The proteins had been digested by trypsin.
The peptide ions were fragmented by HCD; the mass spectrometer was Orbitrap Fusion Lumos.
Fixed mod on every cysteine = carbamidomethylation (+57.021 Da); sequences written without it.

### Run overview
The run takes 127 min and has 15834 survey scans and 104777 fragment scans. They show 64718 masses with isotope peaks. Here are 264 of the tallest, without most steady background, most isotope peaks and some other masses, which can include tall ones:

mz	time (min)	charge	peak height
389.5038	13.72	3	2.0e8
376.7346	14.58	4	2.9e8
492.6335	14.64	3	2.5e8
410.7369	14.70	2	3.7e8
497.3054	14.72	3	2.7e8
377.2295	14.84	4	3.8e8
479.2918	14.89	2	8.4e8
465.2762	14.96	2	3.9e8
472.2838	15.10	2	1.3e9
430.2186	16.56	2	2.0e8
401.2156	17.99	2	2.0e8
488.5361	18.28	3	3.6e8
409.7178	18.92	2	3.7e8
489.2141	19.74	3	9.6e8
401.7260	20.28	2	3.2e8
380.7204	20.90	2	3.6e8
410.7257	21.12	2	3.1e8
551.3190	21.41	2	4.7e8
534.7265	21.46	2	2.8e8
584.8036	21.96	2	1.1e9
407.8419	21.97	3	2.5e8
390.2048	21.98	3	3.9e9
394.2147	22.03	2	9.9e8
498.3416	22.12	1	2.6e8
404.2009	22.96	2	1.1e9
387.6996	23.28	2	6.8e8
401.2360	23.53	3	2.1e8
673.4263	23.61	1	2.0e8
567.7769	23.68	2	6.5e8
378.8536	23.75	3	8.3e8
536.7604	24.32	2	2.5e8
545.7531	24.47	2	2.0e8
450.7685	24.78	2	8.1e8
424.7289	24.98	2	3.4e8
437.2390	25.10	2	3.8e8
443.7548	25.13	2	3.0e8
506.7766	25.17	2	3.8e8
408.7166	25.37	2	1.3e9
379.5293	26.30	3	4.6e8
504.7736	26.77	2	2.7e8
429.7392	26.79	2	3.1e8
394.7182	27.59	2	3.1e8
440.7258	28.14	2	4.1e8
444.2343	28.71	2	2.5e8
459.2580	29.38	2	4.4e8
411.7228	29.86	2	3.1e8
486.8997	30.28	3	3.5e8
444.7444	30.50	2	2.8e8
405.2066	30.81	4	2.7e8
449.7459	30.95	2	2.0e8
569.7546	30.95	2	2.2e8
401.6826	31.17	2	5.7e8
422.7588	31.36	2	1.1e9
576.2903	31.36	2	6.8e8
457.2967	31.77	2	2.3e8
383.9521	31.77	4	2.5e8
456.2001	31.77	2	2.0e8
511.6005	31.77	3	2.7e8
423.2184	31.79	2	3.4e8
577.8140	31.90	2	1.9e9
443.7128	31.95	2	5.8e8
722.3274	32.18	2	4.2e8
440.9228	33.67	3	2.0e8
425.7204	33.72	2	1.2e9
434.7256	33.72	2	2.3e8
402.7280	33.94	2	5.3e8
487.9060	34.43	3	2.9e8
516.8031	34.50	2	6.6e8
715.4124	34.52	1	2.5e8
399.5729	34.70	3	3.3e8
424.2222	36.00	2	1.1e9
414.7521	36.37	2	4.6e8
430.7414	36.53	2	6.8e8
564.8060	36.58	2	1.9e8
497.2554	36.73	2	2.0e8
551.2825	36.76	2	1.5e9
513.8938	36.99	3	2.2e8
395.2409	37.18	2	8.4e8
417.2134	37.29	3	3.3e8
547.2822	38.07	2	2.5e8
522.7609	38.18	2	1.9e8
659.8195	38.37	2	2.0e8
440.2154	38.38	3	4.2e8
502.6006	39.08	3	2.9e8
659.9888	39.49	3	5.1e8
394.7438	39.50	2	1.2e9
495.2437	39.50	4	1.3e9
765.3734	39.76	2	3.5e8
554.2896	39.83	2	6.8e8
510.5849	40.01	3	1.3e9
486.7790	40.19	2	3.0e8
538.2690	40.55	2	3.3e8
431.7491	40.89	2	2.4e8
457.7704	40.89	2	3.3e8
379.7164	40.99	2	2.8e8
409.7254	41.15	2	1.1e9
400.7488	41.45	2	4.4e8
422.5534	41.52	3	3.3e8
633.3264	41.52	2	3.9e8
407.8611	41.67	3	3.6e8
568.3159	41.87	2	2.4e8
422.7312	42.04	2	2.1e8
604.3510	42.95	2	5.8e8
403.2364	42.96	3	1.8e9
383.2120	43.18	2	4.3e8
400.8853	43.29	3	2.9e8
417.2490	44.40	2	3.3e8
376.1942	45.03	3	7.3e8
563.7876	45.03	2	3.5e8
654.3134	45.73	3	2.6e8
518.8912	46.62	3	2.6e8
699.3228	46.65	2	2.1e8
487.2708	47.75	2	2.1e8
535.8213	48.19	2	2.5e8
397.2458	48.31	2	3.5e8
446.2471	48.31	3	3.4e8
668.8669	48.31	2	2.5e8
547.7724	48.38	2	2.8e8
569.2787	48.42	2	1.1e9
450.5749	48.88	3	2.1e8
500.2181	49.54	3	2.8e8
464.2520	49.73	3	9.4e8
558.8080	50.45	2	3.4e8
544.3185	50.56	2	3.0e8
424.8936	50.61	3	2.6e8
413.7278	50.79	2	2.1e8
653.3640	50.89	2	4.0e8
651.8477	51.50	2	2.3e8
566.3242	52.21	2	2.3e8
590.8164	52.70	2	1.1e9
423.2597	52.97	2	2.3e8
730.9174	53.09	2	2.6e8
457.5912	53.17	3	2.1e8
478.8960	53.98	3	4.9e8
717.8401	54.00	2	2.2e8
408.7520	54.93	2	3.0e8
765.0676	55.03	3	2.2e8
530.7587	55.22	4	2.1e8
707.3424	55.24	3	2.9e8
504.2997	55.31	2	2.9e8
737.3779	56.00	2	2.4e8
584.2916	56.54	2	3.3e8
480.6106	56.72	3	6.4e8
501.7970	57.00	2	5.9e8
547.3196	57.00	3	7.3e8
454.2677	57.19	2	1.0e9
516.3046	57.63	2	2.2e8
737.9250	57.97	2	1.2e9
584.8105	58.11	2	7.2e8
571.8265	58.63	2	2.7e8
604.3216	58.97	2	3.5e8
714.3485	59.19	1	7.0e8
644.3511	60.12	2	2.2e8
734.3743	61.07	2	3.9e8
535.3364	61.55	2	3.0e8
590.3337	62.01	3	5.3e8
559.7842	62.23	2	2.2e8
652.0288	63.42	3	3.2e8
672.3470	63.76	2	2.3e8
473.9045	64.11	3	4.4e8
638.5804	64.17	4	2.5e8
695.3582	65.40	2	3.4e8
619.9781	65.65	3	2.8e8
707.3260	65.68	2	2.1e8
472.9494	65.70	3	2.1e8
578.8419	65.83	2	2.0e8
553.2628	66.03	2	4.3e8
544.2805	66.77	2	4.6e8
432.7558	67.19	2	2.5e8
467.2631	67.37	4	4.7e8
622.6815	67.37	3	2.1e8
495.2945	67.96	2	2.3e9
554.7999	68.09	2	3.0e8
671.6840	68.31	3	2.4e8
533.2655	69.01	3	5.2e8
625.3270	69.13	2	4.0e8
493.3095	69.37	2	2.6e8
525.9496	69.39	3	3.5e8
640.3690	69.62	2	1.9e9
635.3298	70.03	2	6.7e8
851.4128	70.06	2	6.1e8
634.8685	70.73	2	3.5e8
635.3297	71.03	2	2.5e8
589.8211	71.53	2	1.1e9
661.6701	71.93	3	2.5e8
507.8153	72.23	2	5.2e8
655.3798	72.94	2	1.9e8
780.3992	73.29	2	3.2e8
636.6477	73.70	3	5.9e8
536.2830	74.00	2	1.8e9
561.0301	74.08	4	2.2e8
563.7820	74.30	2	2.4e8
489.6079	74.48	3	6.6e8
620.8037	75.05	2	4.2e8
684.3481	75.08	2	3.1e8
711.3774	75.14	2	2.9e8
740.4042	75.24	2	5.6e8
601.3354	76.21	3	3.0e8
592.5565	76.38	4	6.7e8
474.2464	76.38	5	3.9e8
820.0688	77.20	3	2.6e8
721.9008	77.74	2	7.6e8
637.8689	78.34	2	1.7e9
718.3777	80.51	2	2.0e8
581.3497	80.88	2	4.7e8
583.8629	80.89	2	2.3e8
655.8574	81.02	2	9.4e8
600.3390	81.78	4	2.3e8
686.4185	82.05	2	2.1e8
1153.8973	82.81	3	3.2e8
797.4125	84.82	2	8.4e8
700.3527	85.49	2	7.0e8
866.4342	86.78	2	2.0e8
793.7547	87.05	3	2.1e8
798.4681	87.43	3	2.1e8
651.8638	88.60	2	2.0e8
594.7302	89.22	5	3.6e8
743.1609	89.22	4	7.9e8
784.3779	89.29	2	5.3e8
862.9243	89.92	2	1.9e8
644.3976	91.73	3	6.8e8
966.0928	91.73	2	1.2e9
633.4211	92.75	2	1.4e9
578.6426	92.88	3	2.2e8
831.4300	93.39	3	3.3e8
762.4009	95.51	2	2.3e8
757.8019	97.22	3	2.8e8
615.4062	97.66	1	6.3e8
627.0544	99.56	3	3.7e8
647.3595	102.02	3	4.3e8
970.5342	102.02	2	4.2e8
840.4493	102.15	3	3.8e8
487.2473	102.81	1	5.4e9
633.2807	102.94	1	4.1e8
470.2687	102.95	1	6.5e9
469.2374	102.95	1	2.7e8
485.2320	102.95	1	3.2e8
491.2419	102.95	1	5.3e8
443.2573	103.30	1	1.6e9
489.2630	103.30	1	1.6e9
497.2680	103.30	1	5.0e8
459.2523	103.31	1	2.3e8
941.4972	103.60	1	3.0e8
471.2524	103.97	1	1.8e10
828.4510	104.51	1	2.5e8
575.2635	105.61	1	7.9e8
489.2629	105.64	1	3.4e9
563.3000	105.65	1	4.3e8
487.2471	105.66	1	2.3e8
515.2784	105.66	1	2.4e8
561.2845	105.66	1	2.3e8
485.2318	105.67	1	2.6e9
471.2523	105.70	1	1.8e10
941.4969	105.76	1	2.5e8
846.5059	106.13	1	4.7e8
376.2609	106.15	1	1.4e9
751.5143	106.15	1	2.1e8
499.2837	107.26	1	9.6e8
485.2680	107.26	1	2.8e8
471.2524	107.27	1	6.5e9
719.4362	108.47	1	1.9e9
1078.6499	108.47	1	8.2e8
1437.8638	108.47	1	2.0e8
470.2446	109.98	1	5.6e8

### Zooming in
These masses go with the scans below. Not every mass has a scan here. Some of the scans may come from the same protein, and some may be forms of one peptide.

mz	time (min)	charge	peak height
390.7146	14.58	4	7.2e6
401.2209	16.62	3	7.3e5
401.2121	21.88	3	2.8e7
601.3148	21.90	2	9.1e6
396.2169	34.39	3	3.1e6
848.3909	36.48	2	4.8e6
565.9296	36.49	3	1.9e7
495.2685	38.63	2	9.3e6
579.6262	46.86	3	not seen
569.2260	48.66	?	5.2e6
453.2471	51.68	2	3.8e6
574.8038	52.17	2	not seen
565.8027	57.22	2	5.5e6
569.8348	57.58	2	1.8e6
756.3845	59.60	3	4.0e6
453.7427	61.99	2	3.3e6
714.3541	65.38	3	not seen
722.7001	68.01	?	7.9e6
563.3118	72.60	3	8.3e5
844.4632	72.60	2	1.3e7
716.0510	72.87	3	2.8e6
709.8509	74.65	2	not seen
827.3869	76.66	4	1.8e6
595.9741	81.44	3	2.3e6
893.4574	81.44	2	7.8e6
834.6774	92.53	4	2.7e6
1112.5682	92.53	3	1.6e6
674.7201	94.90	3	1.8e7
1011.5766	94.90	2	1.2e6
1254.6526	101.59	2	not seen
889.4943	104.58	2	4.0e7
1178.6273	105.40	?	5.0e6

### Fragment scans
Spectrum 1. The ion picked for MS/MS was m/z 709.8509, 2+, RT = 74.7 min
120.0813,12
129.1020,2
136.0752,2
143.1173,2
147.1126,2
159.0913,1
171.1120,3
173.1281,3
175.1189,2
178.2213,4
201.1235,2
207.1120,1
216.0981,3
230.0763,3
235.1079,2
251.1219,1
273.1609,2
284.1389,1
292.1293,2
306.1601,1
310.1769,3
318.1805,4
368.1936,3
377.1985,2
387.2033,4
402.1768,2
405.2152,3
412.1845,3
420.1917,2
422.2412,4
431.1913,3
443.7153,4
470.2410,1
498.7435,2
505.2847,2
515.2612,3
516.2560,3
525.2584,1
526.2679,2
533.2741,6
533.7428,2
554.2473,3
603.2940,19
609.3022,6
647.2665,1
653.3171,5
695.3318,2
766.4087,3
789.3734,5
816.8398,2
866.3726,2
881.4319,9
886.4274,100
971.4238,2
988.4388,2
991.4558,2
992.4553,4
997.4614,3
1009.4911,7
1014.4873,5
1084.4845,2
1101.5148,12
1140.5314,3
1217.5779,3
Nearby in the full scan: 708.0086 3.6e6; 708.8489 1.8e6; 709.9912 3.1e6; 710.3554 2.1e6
Candidate: LGFSQPWPEAMR - 99%
Peak labels:
120.08  Imm-F
143.12  a2
159.09  Imm-W
171.11  b2
175.12  y1
207.11  FS-CO internal
216.10  SQ internal
235.11  FS internal
284.14  PW internal
292.13  GFS internal
306.16  y2
318.18  b3
377.20  y3
387.20  b4-H2O
405.22  b4
420.19  GFSQ internal
443.72  y7++
498.74  y8-H2O++
515.26  b5-H2O
533.27  b5
603.29  y5
789.37  y6
886.43  y7
997.46  y8-NH3
1014.49  y8
1084.48  y9-NH3
1101.51  y9

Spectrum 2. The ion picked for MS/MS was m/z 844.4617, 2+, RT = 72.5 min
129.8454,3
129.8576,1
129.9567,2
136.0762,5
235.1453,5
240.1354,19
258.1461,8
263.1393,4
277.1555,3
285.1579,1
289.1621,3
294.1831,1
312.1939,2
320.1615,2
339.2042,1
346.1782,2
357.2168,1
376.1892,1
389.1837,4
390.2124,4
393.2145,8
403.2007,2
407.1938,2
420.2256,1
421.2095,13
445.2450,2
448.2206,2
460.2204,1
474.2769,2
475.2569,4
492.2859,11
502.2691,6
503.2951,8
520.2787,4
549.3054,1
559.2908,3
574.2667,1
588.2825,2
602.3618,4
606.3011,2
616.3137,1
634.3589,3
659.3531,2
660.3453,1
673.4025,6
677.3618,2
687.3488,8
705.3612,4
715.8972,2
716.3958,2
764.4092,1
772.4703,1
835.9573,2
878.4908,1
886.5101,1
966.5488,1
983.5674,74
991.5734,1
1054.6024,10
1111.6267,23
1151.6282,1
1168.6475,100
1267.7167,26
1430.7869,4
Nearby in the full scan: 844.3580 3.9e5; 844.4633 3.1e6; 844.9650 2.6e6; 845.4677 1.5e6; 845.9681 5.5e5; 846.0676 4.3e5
Candidate: GSIYVGGAPNVAVLTGGR - 99%
Peak labels:
136.08  Imm-Y
235.15  YV-CO internal
240.14  b3-H2O
258.15  b3
263.14  YV internal
277.16  IY internal
285.16  NVA internal
289.16  y3
320.16  YVG internal
390.21  y4
393.21  a4
403.20  b4-H2O
421.21  b4
492.29  y10++
502.27  b5-H2O
503.30  y5
520.28  b5
559.29  b6-H2O
602.36  y6
616.31  b7-H2O
634.36  y14++
673.40  y7
677.36  a8
687.35  b8-H2O
705.36  b8
715.90  y15++
716.40  y15++ iso1
772.47  y8
835.96  precursor-NH3++
886.51  y9
966.55  y10-NH3
983.57  y10
1054.60  y11
1111.63  y12
1151.63  y13-NH3
1168.65  y13
1267.72  y14
1430.79  y15

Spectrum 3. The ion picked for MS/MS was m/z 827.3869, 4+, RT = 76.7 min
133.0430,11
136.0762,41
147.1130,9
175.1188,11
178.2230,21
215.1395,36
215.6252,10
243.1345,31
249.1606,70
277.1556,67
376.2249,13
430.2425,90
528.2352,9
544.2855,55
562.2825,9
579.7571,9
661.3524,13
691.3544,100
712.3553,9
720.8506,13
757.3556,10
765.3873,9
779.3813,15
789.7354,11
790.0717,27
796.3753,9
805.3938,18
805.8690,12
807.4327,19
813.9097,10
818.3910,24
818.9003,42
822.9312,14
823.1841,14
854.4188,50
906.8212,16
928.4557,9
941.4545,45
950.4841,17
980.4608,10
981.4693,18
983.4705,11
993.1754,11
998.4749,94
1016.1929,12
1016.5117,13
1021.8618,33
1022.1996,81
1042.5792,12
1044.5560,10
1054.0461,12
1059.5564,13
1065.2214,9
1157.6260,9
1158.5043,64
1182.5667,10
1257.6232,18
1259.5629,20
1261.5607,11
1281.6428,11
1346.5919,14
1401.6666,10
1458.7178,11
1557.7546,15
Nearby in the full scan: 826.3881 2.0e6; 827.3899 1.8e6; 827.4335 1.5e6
Candidate: IYVDAVINHMTGSGVSAGTSSTCGSYFNPGTR - 99%
Peak labels:
133.04  Imm-C(cam)
136.08  Imm-Y
175.12  y1
215.63  y4++
249.16  a2
277.16  b2
376.22  b3
430.24  y4
544.29  y5
562.28  b5
579.76  y10++
661.35  b6
691.35  y6
720.85  b14-H2O++
779.38  b15++
813.91  b16-H2O++
854.42  y7
928.46  b19-H2O++
941.45  y8
980.46  y9-H2O
998.47  y9
1158.50  y10
1257.62  b11
1259.56  y11
1346.59  y12
1401.67  b13
1458.72  b14
1557.75  b15

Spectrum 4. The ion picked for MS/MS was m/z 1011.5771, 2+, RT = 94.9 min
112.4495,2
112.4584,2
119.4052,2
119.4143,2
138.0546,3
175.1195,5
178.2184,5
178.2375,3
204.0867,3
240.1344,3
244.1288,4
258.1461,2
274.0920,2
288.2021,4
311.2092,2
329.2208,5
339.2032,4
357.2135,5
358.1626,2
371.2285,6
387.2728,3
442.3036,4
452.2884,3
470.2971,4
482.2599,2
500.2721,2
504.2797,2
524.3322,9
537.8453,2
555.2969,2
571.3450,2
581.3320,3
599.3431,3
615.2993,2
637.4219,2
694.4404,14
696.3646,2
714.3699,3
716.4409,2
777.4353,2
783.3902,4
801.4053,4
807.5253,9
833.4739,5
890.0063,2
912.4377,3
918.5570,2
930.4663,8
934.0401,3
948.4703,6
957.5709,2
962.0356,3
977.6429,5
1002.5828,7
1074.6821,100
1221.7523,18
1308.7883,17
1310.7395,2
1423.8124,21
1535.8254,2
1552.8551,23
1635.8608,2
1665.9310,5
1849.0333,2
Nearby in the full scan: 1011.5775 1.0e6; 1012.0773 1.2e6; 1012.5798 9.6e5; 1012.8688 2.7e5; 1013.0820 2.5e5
Candidate: VGSLLEDSFPGLLGLHVLR - 99%
Peak labels:
175.12  y1
240.13  GSL-H2O internal
244.13  b3
258.15  GSL internal
288.20  y2
329.22  a4
339.20  b4-H2O
357.21  b4
358.16  LED internal
371.23  GSLL internal
387.27  y3
442.30  a5
452.29  b5-H2O
470.30  b5
524.33  y4
537.85  y10++
571.35  a6
581.33  b6-H2O
599.34  b6
637.42  y5
694.44  y6
696.36  b7-H2O
714.37  b7
783.39  b8-H2O
801.41  b8
807.53  y7
833.47  y15++
890.01  y16++
930.47  b9-H2O
948.47  b9
962.04  y18++
977.64  y9
1002.58  precursor-H2O++
1074.68  y10
1221.75  y11
1308.79  y12
1423.81  y13
1535.83  y14-NH3
1552.86  y14
1635.86  b16
1665.93  y15
1849.03  y17-NH3

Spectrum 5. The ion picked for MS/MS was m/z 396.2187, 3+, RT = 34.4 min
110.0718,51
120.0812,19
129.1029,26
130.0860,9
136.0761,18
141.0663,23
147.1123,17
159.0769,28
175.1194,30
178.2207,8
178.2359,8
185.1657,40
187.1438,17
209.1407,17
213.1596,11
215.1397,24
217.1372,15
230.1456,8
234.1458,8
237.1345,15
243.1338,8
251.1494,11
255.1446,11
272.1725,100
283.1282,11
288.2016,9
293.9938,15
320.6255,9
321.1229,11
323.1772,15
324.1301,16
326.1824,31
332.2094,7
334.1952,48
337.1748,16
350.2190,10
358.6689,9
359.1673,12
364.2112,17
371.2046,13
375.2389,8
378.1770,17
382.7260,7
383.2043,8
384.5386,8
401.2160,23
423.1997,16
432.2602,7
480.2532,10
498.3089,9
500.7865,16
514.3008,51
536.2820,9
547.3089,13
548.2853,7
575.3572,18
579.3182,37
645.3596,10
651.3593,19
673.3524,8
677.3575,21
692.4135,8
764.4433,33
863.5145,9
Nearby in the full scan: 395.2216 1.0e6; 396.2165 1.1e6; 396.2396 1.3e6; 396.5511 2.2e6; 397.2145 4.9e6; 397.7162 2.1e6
Candidate: GEHVLHLEPR - 99%
Peak labels:
110.07  Imm-H
159.08  a2
175.12  y1
185.17  VL-CO internal
209.14  HV-CO internal
213.16  VL internal
215.14  LE-CO internal
237.13  HV internal
243.13  LE internal
251.15  LH internal
255.14  y2-NH3
272.17  y2
324.13  b3
326.18  y5++
334.20  y8+++
337.17  b6++
350.22  HVL internal
382.73  y6++
383.20  y3-H2O
401.22  y3
423.20  b4
432.26  y7++
500.79  y8++
514.30  y4
536.28  b5
651.36  y5
764.44  y6
863.51  y7

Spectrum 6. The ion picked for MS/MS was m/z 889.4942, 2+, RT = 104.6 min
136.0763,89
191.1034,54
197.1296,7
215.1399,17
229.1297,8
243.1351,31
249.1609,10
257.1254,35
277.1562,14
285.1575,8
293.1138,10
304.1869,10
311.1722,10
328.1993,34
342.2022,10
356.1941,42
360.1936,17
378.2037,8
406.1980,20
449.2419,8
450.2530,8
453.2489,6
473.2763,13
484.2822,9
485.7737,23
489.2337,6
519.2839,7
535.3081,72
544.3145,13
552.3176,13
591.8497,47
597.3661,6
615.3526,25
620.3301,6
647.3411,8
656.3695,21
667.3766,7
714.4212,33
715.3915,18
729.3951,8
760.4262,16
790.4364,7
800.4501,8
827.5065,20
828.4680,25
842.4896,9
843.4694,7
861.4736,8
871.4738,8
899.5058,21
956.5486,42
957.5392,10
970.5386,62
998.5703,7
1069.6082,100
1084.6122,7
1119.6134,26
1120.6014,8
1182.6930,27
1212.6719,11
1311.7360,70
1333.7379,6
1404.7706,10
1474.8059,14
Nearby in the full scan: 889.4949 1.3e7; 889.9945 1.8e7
Candidate: VGAGAPVYLAAVLEYLTA - 99%
From: Histone H2AX (H2ax, P27661) (or a close relative)
Peak labels:
136.08  Imm-Y
191.10  y2
197.13  PV internal
215.14  LT internal
243.14  LE internal
249.16  YL-CO internal
257.13  GAGA internal
277.16  YL internal
285.16  b4
293.11  EY internal
304.19  y3
328.20  a5
342.20  VLE internal
356.19  b5
360.19  PVY internal
378.20  YLT internal
406.20  LEY internal
449.24  y4-H2O
453.25  b6
473.28  PVYL internal
519.28  LEYL internal
544.31  PVYLA internal
552.32  b7
615.35  PVYLAA internal
790.44  y7-H2O
828.47  b9
861.47  y8-H2O
899.51  b10
970.54  b11
1069.61  b12
1182.69  b13
1311.74  b14
1404.77  y13-H2O
1474.81  b15

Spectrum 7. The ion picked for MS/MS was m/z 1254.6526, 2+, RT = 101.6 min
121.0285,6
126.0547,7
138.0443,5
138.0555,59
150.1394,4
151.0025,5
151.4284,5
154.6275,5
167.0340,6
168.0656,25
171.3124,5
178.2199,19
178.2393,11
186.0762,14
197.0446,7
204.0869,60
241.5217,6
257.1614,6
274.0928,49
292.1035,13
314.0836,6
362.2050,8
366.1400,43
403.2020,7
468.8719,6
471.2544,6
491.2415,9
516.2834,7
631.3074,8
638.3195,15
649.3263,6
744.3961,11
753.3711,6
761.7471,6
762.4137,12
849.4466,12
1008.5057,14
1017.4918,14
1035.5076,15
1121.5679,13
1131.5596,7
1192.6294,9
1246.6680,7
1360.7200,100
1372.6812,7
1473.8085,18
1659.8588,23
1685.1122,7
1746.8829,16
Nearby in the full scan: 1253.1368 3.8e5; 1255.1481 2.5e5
Candidate: GVYTLDLSGELPAALEQIFESQK - 99%
Peak labels:
257.16  y2-H2O
362.21  y3
403.20  b4-H2O
491.24  y4
516.28  b5-H2O
631.31  b6-H2O
638.32  y5
649.33  b6
744.40  b7-H2O
762.41  b7
849.45  b8
1008.51  y8
1017.49  b10-H2O
1035.51  b10
1192.63  y10
1360.72  y12
1473.81  y13
1659.86  y15
1746.88  y16

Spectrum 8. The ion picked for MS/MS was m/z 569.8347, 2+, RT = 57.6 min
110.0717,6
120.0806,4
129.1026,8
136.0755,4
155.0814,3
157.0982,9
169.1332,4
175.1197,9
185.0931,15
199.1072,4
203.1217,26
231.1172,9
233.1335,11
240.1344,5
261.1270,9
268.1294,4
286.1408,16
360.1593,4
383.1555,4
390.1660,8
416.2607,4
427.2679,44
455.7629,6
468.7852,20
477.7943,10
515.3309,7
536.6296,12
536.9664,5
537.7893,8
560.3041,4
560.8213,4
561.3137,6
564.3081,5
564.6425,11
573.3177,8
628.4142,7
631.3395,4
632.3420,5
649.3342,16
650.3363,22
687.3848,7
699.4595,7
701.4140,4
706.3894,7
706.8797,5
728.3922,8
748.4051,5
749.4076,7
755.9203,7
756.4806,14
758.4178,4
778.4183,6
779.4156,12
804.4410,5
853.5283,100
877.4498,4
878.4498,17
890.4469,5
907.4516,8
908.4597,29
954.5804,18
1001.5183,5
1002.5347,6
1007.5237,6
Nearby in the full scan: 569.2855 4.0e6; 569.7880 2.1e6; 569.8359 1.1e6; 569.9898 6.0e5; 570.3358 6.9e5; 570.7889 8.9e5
Candidate: SPTPGALVQLR - 99%
Peak labels:
155.08  PG internal
157.10  a2
175.12  y1
185.09  b2
199.11  PT internal
268.13  b3-H2O
286.14  b3
416.26  y3
427.27  y8++
468.79  y9-H2O++
477.79  y9++
515.33  y4
560.82  precursor-H2O++
561.31  precursor-NH3++
628.41  y5
699.46  y6
756.48  y7
853.53  y8
954.58  y9

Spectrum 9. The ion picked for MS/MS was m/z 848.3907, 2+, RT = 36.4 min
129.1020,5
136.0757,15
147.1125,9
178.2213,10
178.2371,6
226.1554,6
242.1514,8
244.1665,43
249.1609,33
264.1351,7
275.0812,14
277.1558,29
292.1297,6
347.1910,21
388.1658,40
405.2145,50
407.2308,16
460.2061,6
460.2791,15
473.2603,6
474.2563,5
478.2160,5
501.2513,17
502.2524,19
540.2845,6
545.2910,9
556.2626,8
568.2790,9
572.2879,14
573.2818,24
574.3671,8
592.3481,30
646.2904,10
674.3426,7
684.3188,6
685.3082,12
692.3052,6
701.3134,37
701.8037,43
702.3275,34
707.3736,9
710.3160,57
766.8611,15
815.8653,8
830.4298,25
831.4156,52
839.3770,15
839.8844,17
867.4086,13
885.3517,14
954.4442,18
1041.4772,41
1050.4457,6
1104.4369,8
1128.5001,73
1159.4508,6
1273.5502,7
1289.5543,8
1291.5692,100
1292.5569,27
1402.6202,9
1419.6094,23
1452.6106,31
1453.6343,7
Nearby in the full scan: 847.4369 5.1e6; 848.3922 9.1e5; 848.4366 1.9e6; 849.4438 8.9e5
Candidate: YLQYSSSCN[+0.9840]GKYPK - 99%
Peak labels:
129.10  y1-H2O
136.08  Imm-Y
147.11  y1
226.16  y2-H2O
242.15  LQ internal
244.17  y2
249.16  a2
264.14  QY-CO internal
277.16  b2
292.13  QY internal
405.21  b3
407.23  y3
540.28  a4
568.28  b4
592.35  y5
646.29  y11++
701.31  y12-H2O++
701.80  y12-NH3++
707.37  y6
710.32  y12++
766.86  y13++
839.38  precursor-H2O++
839.88  precursor-NH3++
867.41  y7
954.44  y8
1041.48  y9
1104.44  b9
1128.50  y10
1273.55  y11-H2O
1289.55  b11
1291.57  y11
1452.61  b12

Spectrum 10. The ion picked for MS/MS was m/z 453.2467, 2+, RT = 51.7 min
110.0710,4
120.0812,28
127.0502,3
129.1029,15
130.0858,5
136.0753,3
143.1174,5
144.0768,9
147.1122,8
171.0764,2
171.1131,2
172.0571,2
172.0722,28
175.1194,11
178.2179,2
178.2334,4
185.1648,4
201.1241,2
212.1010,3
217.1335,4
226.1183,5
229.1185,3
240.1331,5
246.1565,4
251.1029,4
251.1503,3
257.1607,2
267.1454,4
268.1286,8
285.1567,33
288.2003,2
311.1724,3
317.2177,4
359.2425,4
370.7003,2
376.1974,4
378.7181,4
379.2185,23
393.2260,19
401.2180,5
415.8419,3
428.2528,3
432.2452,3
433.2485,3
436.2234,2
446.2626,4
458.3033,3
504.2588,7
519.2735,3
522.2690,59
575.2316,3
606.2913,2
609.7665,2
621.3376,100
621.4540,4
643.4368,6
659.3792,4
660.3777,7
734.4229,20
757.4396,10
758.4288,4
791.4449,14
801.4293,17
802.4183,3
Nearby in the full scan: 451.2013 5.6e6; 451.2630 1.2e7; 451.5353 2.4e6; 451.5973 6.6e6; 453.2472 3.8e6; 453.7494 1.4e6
Candidate: NGLVEFAR - 99%
Peak labels:
120.08  Imm-F
143.12  GL-CO internal
144.08  a2
171.11  GL internal
172.07  b2
175.12  y1
201.12  VE-CO internal
229.12  VE internal
246.16  y2
257.16  a3
267.15  b3-H2O
268.13  b3-NH3
285.16  b3
311.17  y5++
376.20  y3-NH3
393.23  y3
504.26  y4-H2O
522.27  y4
621.34  y5
734.42  y6
791.44  y7

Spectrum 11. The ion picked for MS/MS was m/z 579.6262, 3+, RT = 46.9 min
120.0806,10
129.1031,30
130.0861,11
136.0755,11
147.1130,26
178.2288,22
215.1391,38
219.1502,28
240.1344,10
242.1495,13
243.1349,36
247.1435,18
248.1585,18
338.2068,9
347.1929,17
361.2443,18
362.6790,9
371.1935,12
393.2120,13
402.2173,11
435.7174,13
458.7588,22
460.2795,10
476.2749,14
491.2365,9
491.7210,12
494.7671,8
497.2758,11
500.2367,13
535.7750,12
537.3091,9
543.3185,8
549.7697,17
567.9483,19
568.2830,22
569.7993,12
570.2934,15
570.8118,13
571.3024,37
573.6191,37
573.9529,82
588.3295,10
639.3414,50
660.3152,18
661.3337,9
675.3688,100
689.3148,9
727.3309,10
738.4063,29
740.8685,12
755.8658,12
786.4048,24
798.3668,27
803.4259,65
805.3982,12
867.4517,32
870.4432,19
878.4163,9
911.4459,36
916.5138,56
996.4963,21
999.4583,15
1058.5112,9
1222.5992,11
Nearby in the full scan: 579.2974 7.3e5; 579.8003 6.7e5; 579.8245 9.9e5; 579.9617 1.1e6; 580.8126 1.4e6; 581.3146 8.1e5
Candidate: KEKEPEEEVYDLTK - 99%
Peak labels:
129.10  y1-H2O
130.09  y1-NH3
136.08  Imm-Y
147.11  y1
240.13  b2-H2O
248.16  y2
361.24  y3
362.68  b6-NH3++
371.19  b6++
435.72  b7++
476.27  y4
491.24  b8-H2O++
491.72  b8-NH3++
497.28  b4-H2O
500.24  b8++
549.77  b9++
573.62  precursor-H2O+++
573.95  precursor-NH3+++
639.34  y5
738.41  y6
867.45  y7
996.50  y8
999.46  b8
1222.60  y10

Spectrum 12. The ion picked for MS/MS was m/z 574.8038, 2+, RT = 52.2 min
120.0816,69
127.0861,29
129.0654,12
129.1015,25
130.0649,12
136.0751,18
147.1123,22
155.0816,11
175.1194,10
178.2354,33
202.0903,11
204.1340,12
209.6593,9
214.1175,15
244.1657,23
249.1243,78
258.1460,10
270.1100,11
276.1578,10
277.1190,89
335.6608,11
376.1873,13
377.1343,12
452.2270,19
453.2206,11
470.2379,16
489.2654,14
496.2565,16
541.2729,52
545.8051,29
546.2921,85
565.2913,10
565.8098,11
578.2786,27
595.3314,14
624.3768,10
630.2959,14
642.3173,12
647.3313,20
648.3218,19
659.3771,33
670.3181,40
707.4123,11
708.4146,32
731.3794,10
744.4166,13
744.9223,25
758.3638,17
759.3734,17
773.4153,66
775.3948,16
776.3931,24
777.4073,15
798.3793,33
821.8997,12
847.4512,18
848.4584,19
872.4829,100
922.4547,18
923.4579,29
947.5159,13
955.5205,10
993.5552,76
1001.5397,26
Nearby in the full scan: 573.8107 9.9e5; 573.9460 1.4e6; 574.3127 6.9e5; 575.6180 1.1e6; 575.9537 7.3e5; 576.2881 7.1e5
Candidate: FEVNIGSSAPK - 99%
Peak labels:
120.08  Imm-F
129.10  y1-H2O
147.11  y1
244.17  y2
249.12  a2
258.15  IGS internal
277.12  b2
376.19  b3
489.27  y5
546.29  y6
642.32  b6-H2O
659.38  y7
773.42  y8
872.48  y9
1001.54  y10

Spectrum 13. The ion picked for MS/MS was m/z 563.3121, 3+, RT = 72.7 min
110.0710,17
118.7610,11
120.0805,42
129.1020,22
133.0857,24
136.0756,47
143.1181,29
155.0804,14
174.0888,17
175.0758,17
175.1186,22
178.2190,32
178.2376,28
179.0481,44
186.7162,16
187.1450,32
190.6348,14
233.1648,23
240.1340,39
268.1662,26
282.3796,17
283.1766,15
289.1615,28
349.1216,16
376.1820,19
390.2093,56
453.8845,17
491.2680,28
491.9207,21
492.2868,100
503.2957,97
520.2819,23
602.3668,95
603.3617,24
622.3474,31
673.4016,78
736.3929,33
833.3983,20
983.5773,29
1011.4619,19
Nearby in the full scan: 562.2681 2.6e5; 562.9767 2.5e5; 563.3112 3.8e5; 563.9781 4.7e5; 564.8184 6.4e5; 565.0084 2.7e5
Same neutral mass as scan 2, in a different charge state and at about the same time. Shared peaks include that scan's b5, y3, y4, y5, y6, y7, y10 and y10++.
Candidate: GSIYVGGAPNVAVLTGGR - 90%
Peak labels:
136.08  Imm-Y
175.12  y1
240.13  b3-H2O
289.16  y3
390.21  y4
492.29  y10++
503.30  y5
520.28  b5
602.37  y6
673.40  y7
983.58  y10

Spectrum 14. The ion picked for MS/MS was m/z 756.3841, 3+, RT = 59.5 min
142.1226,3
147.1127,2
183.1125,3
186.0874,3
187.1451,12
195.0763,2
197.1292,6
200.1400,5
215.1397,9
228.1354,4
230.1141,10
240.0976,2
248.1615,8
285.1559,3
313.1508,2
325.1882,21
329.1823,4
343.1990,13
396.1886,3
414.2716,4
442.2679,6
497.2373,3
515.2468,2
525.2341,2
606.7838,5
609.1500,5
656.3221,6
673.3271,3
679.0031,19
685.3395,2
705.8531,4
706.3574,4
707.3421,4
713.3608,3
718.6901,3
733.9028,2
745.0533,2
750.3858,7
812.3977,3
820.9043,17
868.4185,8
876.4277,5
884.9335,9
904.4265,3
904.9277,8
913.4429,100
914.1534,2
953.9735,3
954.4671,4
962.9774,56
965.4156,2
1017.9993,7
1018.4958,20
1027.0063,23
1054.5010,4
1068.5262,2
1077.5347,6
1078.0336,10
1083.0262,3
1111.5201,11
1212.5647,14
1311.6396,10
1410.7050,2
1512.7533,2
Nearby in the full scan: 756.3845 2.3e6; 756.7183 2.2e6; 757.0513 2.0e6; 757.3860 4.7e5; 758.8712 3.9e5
Candidate: LTQVGQETVVTGWGYRDETK - 99%
Peak labels:
147.11  y1
186.09  GQ internal
187.15  a2
197.13  b2-H2O
200.14  QV-CO internal
215.14  b2
228.14  QV internal
230.11  TQ internal
248.16  y2
285.16  QVG internal
325.19  b3-H2O
329.18  TQV internal
343.20  b3
414.27  a4
442.27  b4
606.78  y10++
656.32  y11++
705.85  y12++
706.36  y12++ iso1
718.69  y19+++
750.39  precursor-H2O+++
820.90  y14++
868.42  y7
884.93  y15++
904.93  y16-NH3++
913.44  y16++
953.97  y17-H2O++
954.47  y17-NH3++
962.98  y17++
1018.00  y18-H2O++
1018.50  y18-NH3++
1027.01  y18++
1054.50  y8
1068.53  y19-H2O++
1077.53  y19++
1078.03  y19++ iso1
1111.52  y9
1212.56  y10
1311.64  y11
1410.71  y12

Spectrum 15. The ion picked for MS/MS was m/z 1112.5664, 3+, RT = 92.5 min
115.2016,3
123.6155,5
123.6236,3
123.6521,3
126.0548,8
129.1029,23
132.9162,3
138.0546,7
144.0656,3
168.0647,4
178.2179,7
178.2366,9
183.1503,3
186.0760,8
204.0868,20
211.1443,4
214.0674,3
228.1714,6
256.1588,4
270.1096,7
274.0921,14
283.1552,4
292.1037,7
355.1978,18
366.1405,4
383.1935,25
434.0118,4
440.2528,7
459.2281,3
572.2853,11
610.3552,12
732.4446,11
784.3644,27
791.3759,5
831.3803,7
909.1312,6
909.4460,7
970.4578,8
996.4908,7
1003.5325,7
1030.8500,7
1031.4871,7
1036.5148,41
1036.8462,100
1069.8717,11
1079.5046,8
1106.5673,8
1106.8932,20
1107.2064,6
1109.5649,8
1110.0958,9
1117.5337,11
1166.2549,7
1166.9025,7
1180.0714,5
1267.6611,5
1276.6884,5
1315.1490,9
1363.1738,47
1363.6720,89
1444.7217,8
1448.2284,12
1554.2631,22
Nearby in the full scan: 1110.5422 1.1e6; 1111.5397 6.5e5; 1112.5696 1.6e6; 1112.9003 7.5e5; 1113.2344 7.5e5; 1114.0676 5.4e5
Candidate: KVPDGLPSALEQLYLEHNNVFSVPDSYFR isolated at M+1 - 90%
Peak labels:
211.14  b2-NH3
228.17  b2
270.11  PDG internal
355.20  GLPS internal
383.19  PDGL internal
440.25  b4
572.29  y4
610.36  b6
784.36  y6
791.38  y13++
970.46  y8
1036.51  y27+++
1036.85  y27+++ iso1
1106.57  precursor-NH3+++
1106.89  precursor-NH3+++ iso1
1109.56  b20++
1117.53  y9
1267.66  b23-NH3++
1363.17  y23++
1363.67  y23++ iso1
1448.23  y25++
1554.26  y27++

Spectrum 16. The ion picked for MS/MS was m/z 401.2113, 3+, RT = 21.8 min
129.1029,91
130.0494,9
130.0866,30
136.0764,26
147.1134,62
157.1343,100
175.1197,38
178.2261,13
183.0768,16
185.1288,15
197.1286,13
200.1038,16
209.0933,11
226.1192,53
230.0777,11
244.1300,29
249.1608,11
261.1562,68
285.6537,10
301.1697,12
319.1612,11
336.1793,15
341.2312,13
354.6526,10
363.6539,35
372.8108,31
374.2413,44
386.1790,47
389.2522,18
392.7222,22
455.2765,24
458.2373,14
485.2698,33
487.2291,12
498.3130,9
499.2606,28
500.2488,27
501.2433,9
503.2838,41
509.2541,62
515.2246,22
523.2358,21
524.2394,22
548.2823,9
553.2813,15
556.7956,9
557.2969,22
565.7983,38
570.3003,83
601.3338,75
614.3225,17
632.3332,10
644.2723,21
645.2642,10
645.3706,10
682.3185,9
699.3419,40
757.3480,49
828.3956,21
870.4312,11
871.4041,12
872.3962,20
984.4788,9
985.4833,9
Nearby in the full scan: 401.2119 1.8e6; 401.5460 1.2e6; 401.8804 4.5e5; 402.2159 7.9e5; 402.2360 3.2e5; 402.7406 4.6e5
Candidate: AIRNDEELNK - 99%
From: Histone H2AX (H2ax, P27661) (or a close relative)
Peak labels:
129.10  y1-H2O
130.09  y1-NH3
147.11  y1
157.13  a2
185.13  b2
230.08  ND internal
244.13  y2-NH3
261.16  y2
285.65  b5++
341.23  b3
374.24  y3
386.18  RND internal
455.28  b4
485.27  y4-H2O
499.26  IRND internal
500.25  y8-H2O++
503.28  y4
509.25  y8++
515.22  RNDE internal
553.28  b5-NH3
556.80  y9-H2O++
565.80  y9++
570.30  b5
614.32  y5-H2O
632.33  y5
682.32  b6-NH3
699.34  b6
828.40  b7

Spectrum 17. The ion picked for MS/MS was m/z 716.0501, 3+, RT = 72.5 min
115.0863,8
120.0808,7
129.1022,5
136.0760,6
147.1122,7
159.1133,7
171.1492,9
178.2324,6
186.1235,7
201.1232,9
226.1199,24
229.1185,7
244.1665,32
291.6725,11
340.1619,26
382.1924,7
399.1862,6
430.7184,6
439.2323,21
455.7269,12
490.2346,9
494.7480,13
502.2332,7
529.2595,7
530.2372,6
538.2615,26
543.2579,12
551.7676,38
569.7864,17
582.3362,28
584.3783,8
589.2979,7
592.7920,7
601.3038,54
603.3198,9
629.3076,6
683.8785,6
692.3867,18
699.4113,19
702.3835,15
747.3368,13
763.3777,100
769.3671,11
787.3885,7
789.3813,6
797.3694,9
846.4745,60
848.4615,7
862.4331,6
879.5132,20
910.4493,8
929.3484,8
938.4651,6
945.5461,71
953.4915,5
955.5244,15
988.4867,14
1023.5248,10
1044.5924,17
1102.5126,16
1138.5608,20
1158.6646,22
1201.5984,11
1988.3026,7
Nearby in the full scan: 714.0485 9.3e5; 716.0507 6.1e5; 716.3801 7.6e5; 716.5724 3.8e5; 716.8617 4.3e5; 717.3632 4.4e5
Candidate: VVN[+0.9840]HSPQPQNVVFDVQIPK - 90%
Peak labels:
120.08  Imm-F
129.10  y1-H2O
147.11  y1
171.15  a2
226.12  b4++
244.17  y2
340.16  PQN internal
382.19  b7++
430.72  b8++
439.23  PQNV internal
490.23  FDVQ internal
494.75  b9++
538.26  b5
543.26  b10-NH3++
551.77  b10++
584.38  y5
592.79  b11-NH3++
601.30  b11++
683.88  y12-NH3++
692.39  y12++
699.41  y6
763.38  b7
846.47  y7
848.46  y15++
945.55  y8
988.49  b9
1158.66  y10
1201.60  b11

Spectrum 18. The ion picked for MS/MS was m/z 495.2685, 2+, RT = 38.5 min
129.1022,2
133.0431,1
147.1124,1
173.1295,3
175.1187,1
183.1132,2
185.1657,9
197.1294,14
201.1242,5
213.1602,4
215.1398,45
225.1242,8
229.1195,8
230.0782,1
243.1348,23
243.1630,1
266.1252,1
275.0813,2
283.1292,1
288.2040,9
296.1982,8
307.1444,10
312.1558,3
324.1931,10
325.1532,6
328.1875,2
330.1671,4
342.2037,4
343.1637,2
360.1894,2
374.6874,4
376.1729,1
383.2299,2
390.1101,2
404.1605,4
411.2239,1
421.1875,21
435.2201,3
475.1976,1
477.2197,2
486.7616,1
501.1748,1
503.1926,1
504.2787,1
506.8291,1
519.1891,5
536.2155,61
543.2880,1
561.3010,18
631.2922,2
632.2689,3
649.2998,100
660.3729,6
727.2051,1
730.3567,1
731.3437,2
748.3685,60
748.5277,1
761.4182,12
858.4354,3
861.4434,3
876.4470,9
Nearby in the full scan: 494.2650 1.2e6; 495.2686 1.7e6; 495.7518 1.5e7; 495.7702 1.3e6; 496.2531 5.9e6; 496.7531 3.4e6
Candidate: IDTVGTDIR - 99%
Peak labels:
175.12  y1
201.12  a2
229.12  b2
288.20  y2
312.16  b3-H2O
330.17  b3
411.22  b4-H2O
504.28  y4
543.29  y5-H2O
561.30  y5
660.37  y6
761.42  y7
858.44  y8-H2O
876.45  y8
Probable co-eluting peptide: ELVLDNCK/2 at m/z 495.75, with y1 147.11, b2 243.13, y2 307.14, b3 342.20, y3 421.19, y4 536.22, y5 649.30, y6 748.37

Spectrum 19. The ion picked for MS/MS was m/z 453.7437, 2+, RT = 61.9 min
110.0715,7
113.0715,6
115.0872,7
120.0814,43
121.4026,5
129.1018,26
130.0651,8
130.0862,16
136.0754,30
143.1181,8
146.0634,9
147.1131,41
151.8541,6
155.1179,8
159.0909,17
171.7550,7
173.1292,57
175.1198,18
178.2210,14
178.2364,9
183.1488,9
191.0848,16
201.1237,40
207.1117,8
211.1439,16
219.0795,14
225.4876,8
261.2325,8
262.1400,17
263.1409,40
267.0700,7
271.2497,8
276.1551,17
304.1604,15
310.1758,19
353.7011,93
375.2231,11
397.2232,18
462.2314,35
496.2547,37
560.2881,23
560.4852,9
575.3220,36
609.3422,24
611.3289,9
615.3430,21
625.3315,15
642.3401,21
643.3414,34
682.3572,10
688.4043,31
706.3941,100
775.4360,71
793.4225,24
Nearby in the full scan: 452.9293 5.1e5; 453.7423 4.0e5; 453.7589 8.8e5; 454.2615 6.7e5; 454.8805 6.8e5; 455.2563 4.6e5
Candidate: MSIIWEK - 99%
Peak labels:
129.10  y1-H2O
130.09  y1-NH3
147.11  y1
159.09  Imm-W
191.08  a2
219.08  b2
276.16  y2
462.23  y3
575.32  y4
688.40  y5
775.44  y6

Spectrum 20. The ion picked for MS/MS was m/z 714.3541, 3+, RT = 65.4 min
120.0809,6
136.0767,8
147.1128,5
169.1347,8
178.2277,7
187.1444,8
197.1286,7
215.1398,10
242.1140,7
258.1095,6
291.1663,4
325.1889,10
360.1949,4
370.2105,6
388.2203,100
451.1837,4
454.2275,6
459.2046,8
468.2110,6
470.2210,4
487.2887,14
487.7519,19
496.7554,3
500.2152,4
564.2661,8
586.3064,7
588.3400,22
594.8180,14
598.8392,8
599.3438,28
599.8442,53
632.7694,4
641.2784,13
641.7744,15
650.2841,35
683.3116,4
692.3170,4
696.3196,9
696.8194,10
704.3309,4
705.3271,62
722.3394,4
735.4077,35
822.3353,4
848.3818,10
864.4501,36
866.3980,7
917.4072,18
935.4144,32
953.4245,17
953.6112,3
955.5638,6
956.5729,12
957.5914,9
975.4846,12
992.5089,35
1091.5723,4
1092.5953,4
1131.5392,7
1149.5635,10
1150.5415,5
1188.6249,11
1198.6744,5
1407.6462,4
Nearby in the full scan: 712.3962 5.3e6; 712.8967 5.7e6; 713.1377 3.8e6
Candidate: ITYGETGGSSPVQEFTVPGSK - 99%
Peak labels:
120.08  Imm-F
136.08  Imm-Y
147.11  y1
187.14  a2
197.13  b2-H2O
215.14  b2
242.11  PGS internal
258.11  QE internal
291.17  y3
325.19  PVQ internal
360.19  b3-H2O
370.21  y4-H2O
388.22  y4
451.18  TYGE internal
454.23  PVQE internal
487.29  y5
487.75  y9-H2O++
496.76  y9++
564.27  b5
586.31  y11-NH3++
588.34  y6
594.82  y11++
704.33  b7-H2O
722.34  b7
735.41  y7
848.38  b9-H2O
864.45  y8
866.40  b9
935.41  b10-H2O
953.42  b10
975.48  y9-NH3
992.51  y9
1091.57  y10
1131.54  b12-H2O
1149.56  b12
1188.62  y11

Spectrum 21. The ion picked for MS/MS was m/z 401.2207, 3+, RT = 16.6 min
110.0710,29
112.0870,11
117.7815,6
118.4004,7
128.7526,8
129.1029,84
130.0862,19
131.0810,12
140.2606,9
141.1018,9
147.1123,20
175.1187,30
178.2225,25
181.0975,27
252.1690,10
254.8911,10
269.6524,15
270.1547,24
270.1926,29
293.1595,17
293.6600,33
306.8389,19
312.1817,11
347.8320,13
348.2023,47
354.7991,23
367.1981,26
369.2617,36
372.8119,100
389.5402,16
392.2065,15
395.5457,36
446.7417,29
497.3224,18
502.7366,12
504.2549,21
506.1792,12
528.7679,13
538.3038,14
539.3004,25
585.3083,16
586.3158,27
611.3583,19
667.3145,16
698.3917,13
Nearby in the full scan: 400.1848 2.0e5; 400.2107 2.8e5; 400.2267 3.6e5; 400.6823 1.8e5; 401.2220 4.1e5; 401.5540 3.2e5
Candidate: RIVQNSHGYK - 99%
Peak labels:
110.07  Imm-H
112.09  Imm-R-NH3
129.10  y1-H2O
130.09  y1-NH3
147.11  y1
270.19  b2
367.20  y3
369.26  b3
395.55  precursor-NH3+++
446.74  b8++
497.32  b4
504.25  y4
611.36  b5
698.39  b6

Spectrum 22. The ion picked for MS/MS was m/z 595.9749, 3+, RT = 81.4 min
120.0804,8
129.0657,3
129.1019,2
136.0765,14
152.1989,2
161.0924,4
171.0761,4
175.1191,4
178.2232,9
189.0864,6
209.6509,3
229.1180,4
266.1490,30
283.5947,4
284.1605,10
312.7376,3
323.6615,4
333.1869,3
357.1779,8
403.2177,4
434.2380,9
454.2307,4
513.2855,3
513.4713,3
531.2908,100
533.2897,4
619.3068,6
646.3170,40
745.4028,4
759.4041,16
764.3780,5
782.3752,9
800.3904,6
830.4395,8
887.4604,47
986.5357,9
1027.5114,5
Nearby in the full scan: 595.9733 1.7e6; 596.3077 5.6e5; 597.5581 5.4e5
Candidate: STLTSFYVGALDPTASR - 99%
Peak labels:
120.08  Imm-F
129.07  GA internal
136.08  Imm-Y
161.09  a2
171.08  b2-H2O
175.12  y1
189.09  b2
229.12  LD internal
266.15  y5++
284.16  b3-H2O
323.66  y6++
333.19  y3
357.18  GALD internal
403.22  b4
434.24  y4
513.29  y5-H2O
531.29  y5
619.31  b6-H2O
646.32  y6
759.40  y7
782.38  b7-H2O
800.39  b7
830.44  y8
887.46  y9
986.54  y10
1027.51  b10

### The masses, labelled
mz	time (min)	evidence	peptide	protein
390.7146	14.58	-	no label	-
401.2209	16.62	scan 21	RIVQNSHGYK	-
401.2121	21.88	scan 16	AIRNDEELNK	H2ax (or a close relative)
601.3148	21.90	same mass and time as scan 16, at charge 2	AIRNDEELNK	H2ax (or a close relative)
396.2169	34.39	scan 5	GEHVLHLEPR	-
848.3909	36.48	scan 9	YLQYSSSCN[+0.9840]GKYPK	-
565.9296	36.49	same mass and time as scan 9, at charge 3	YLQYSSSCN[+0.9840]GKYPK	-
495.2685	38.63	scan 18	IDTVGTDIR	-
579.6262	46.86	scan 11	KEKEPEEEVYDLTK	-
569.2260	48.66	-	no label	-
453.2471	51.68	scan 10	NGLVEFAR	-
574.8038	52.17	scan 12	FEVNIGSSAPK	-
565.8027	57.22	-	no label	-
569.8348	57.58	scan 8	SPTPGALVQLR	-
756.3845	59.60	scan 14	LTQVGQETVVTGWGYRDETK	-
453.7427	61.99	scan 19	MSIIWEK	-
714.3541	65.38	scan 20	ITYGETGGSSPVQEFTVPGSK	-
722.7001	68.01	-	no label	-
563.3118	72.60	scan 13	GSIYVGGAPNVAVLTGGR	-
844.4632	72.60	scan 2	GSIYVGGAPNVAVLTGGR	-
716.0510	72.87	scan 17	VVN[+0.9840]HSPQPQNVVFDVQIPK	-
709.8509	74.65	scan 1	LGFSQPWPEAMR	-
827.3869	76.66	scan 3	IYVDAVINHMTGSGVSAGTSSTCGSYFNPGTR	-
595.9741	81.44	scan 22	STLTSFYVGALDPTASR	-
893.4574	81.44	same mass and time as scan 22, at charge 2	STLTSFYVGALDPTASR	-
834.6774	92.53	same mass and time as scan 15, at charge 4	KVPDGLPSALEQLYLEHNNVFSVPDSYFR isolated at M+1	-
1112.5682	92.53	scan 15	KVPDGLPSALEQLYLEHNNVFSVPDSYFR isolated at M+1	-
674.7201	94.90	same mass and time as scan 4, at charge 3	VGSLLEDSFPGLLGLHVLR	-
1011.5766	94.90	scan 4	VGSLLEDSFPGLLGLHVLR	-
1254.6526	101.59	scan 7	GVYTLDLSGELPAALEQIFESQK	-
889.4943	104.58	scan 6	VGAGAPVYLAAVLEYLTA	H2ax (or a close relative)
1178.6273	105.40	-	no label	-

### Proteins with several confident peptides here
- Scans 6 and 16: 2 peptides of Histone H2AX (H2ax, P27661). These scans cover residues 44-61 and 87-96 of its 143 residues. Each could also come from a close relative.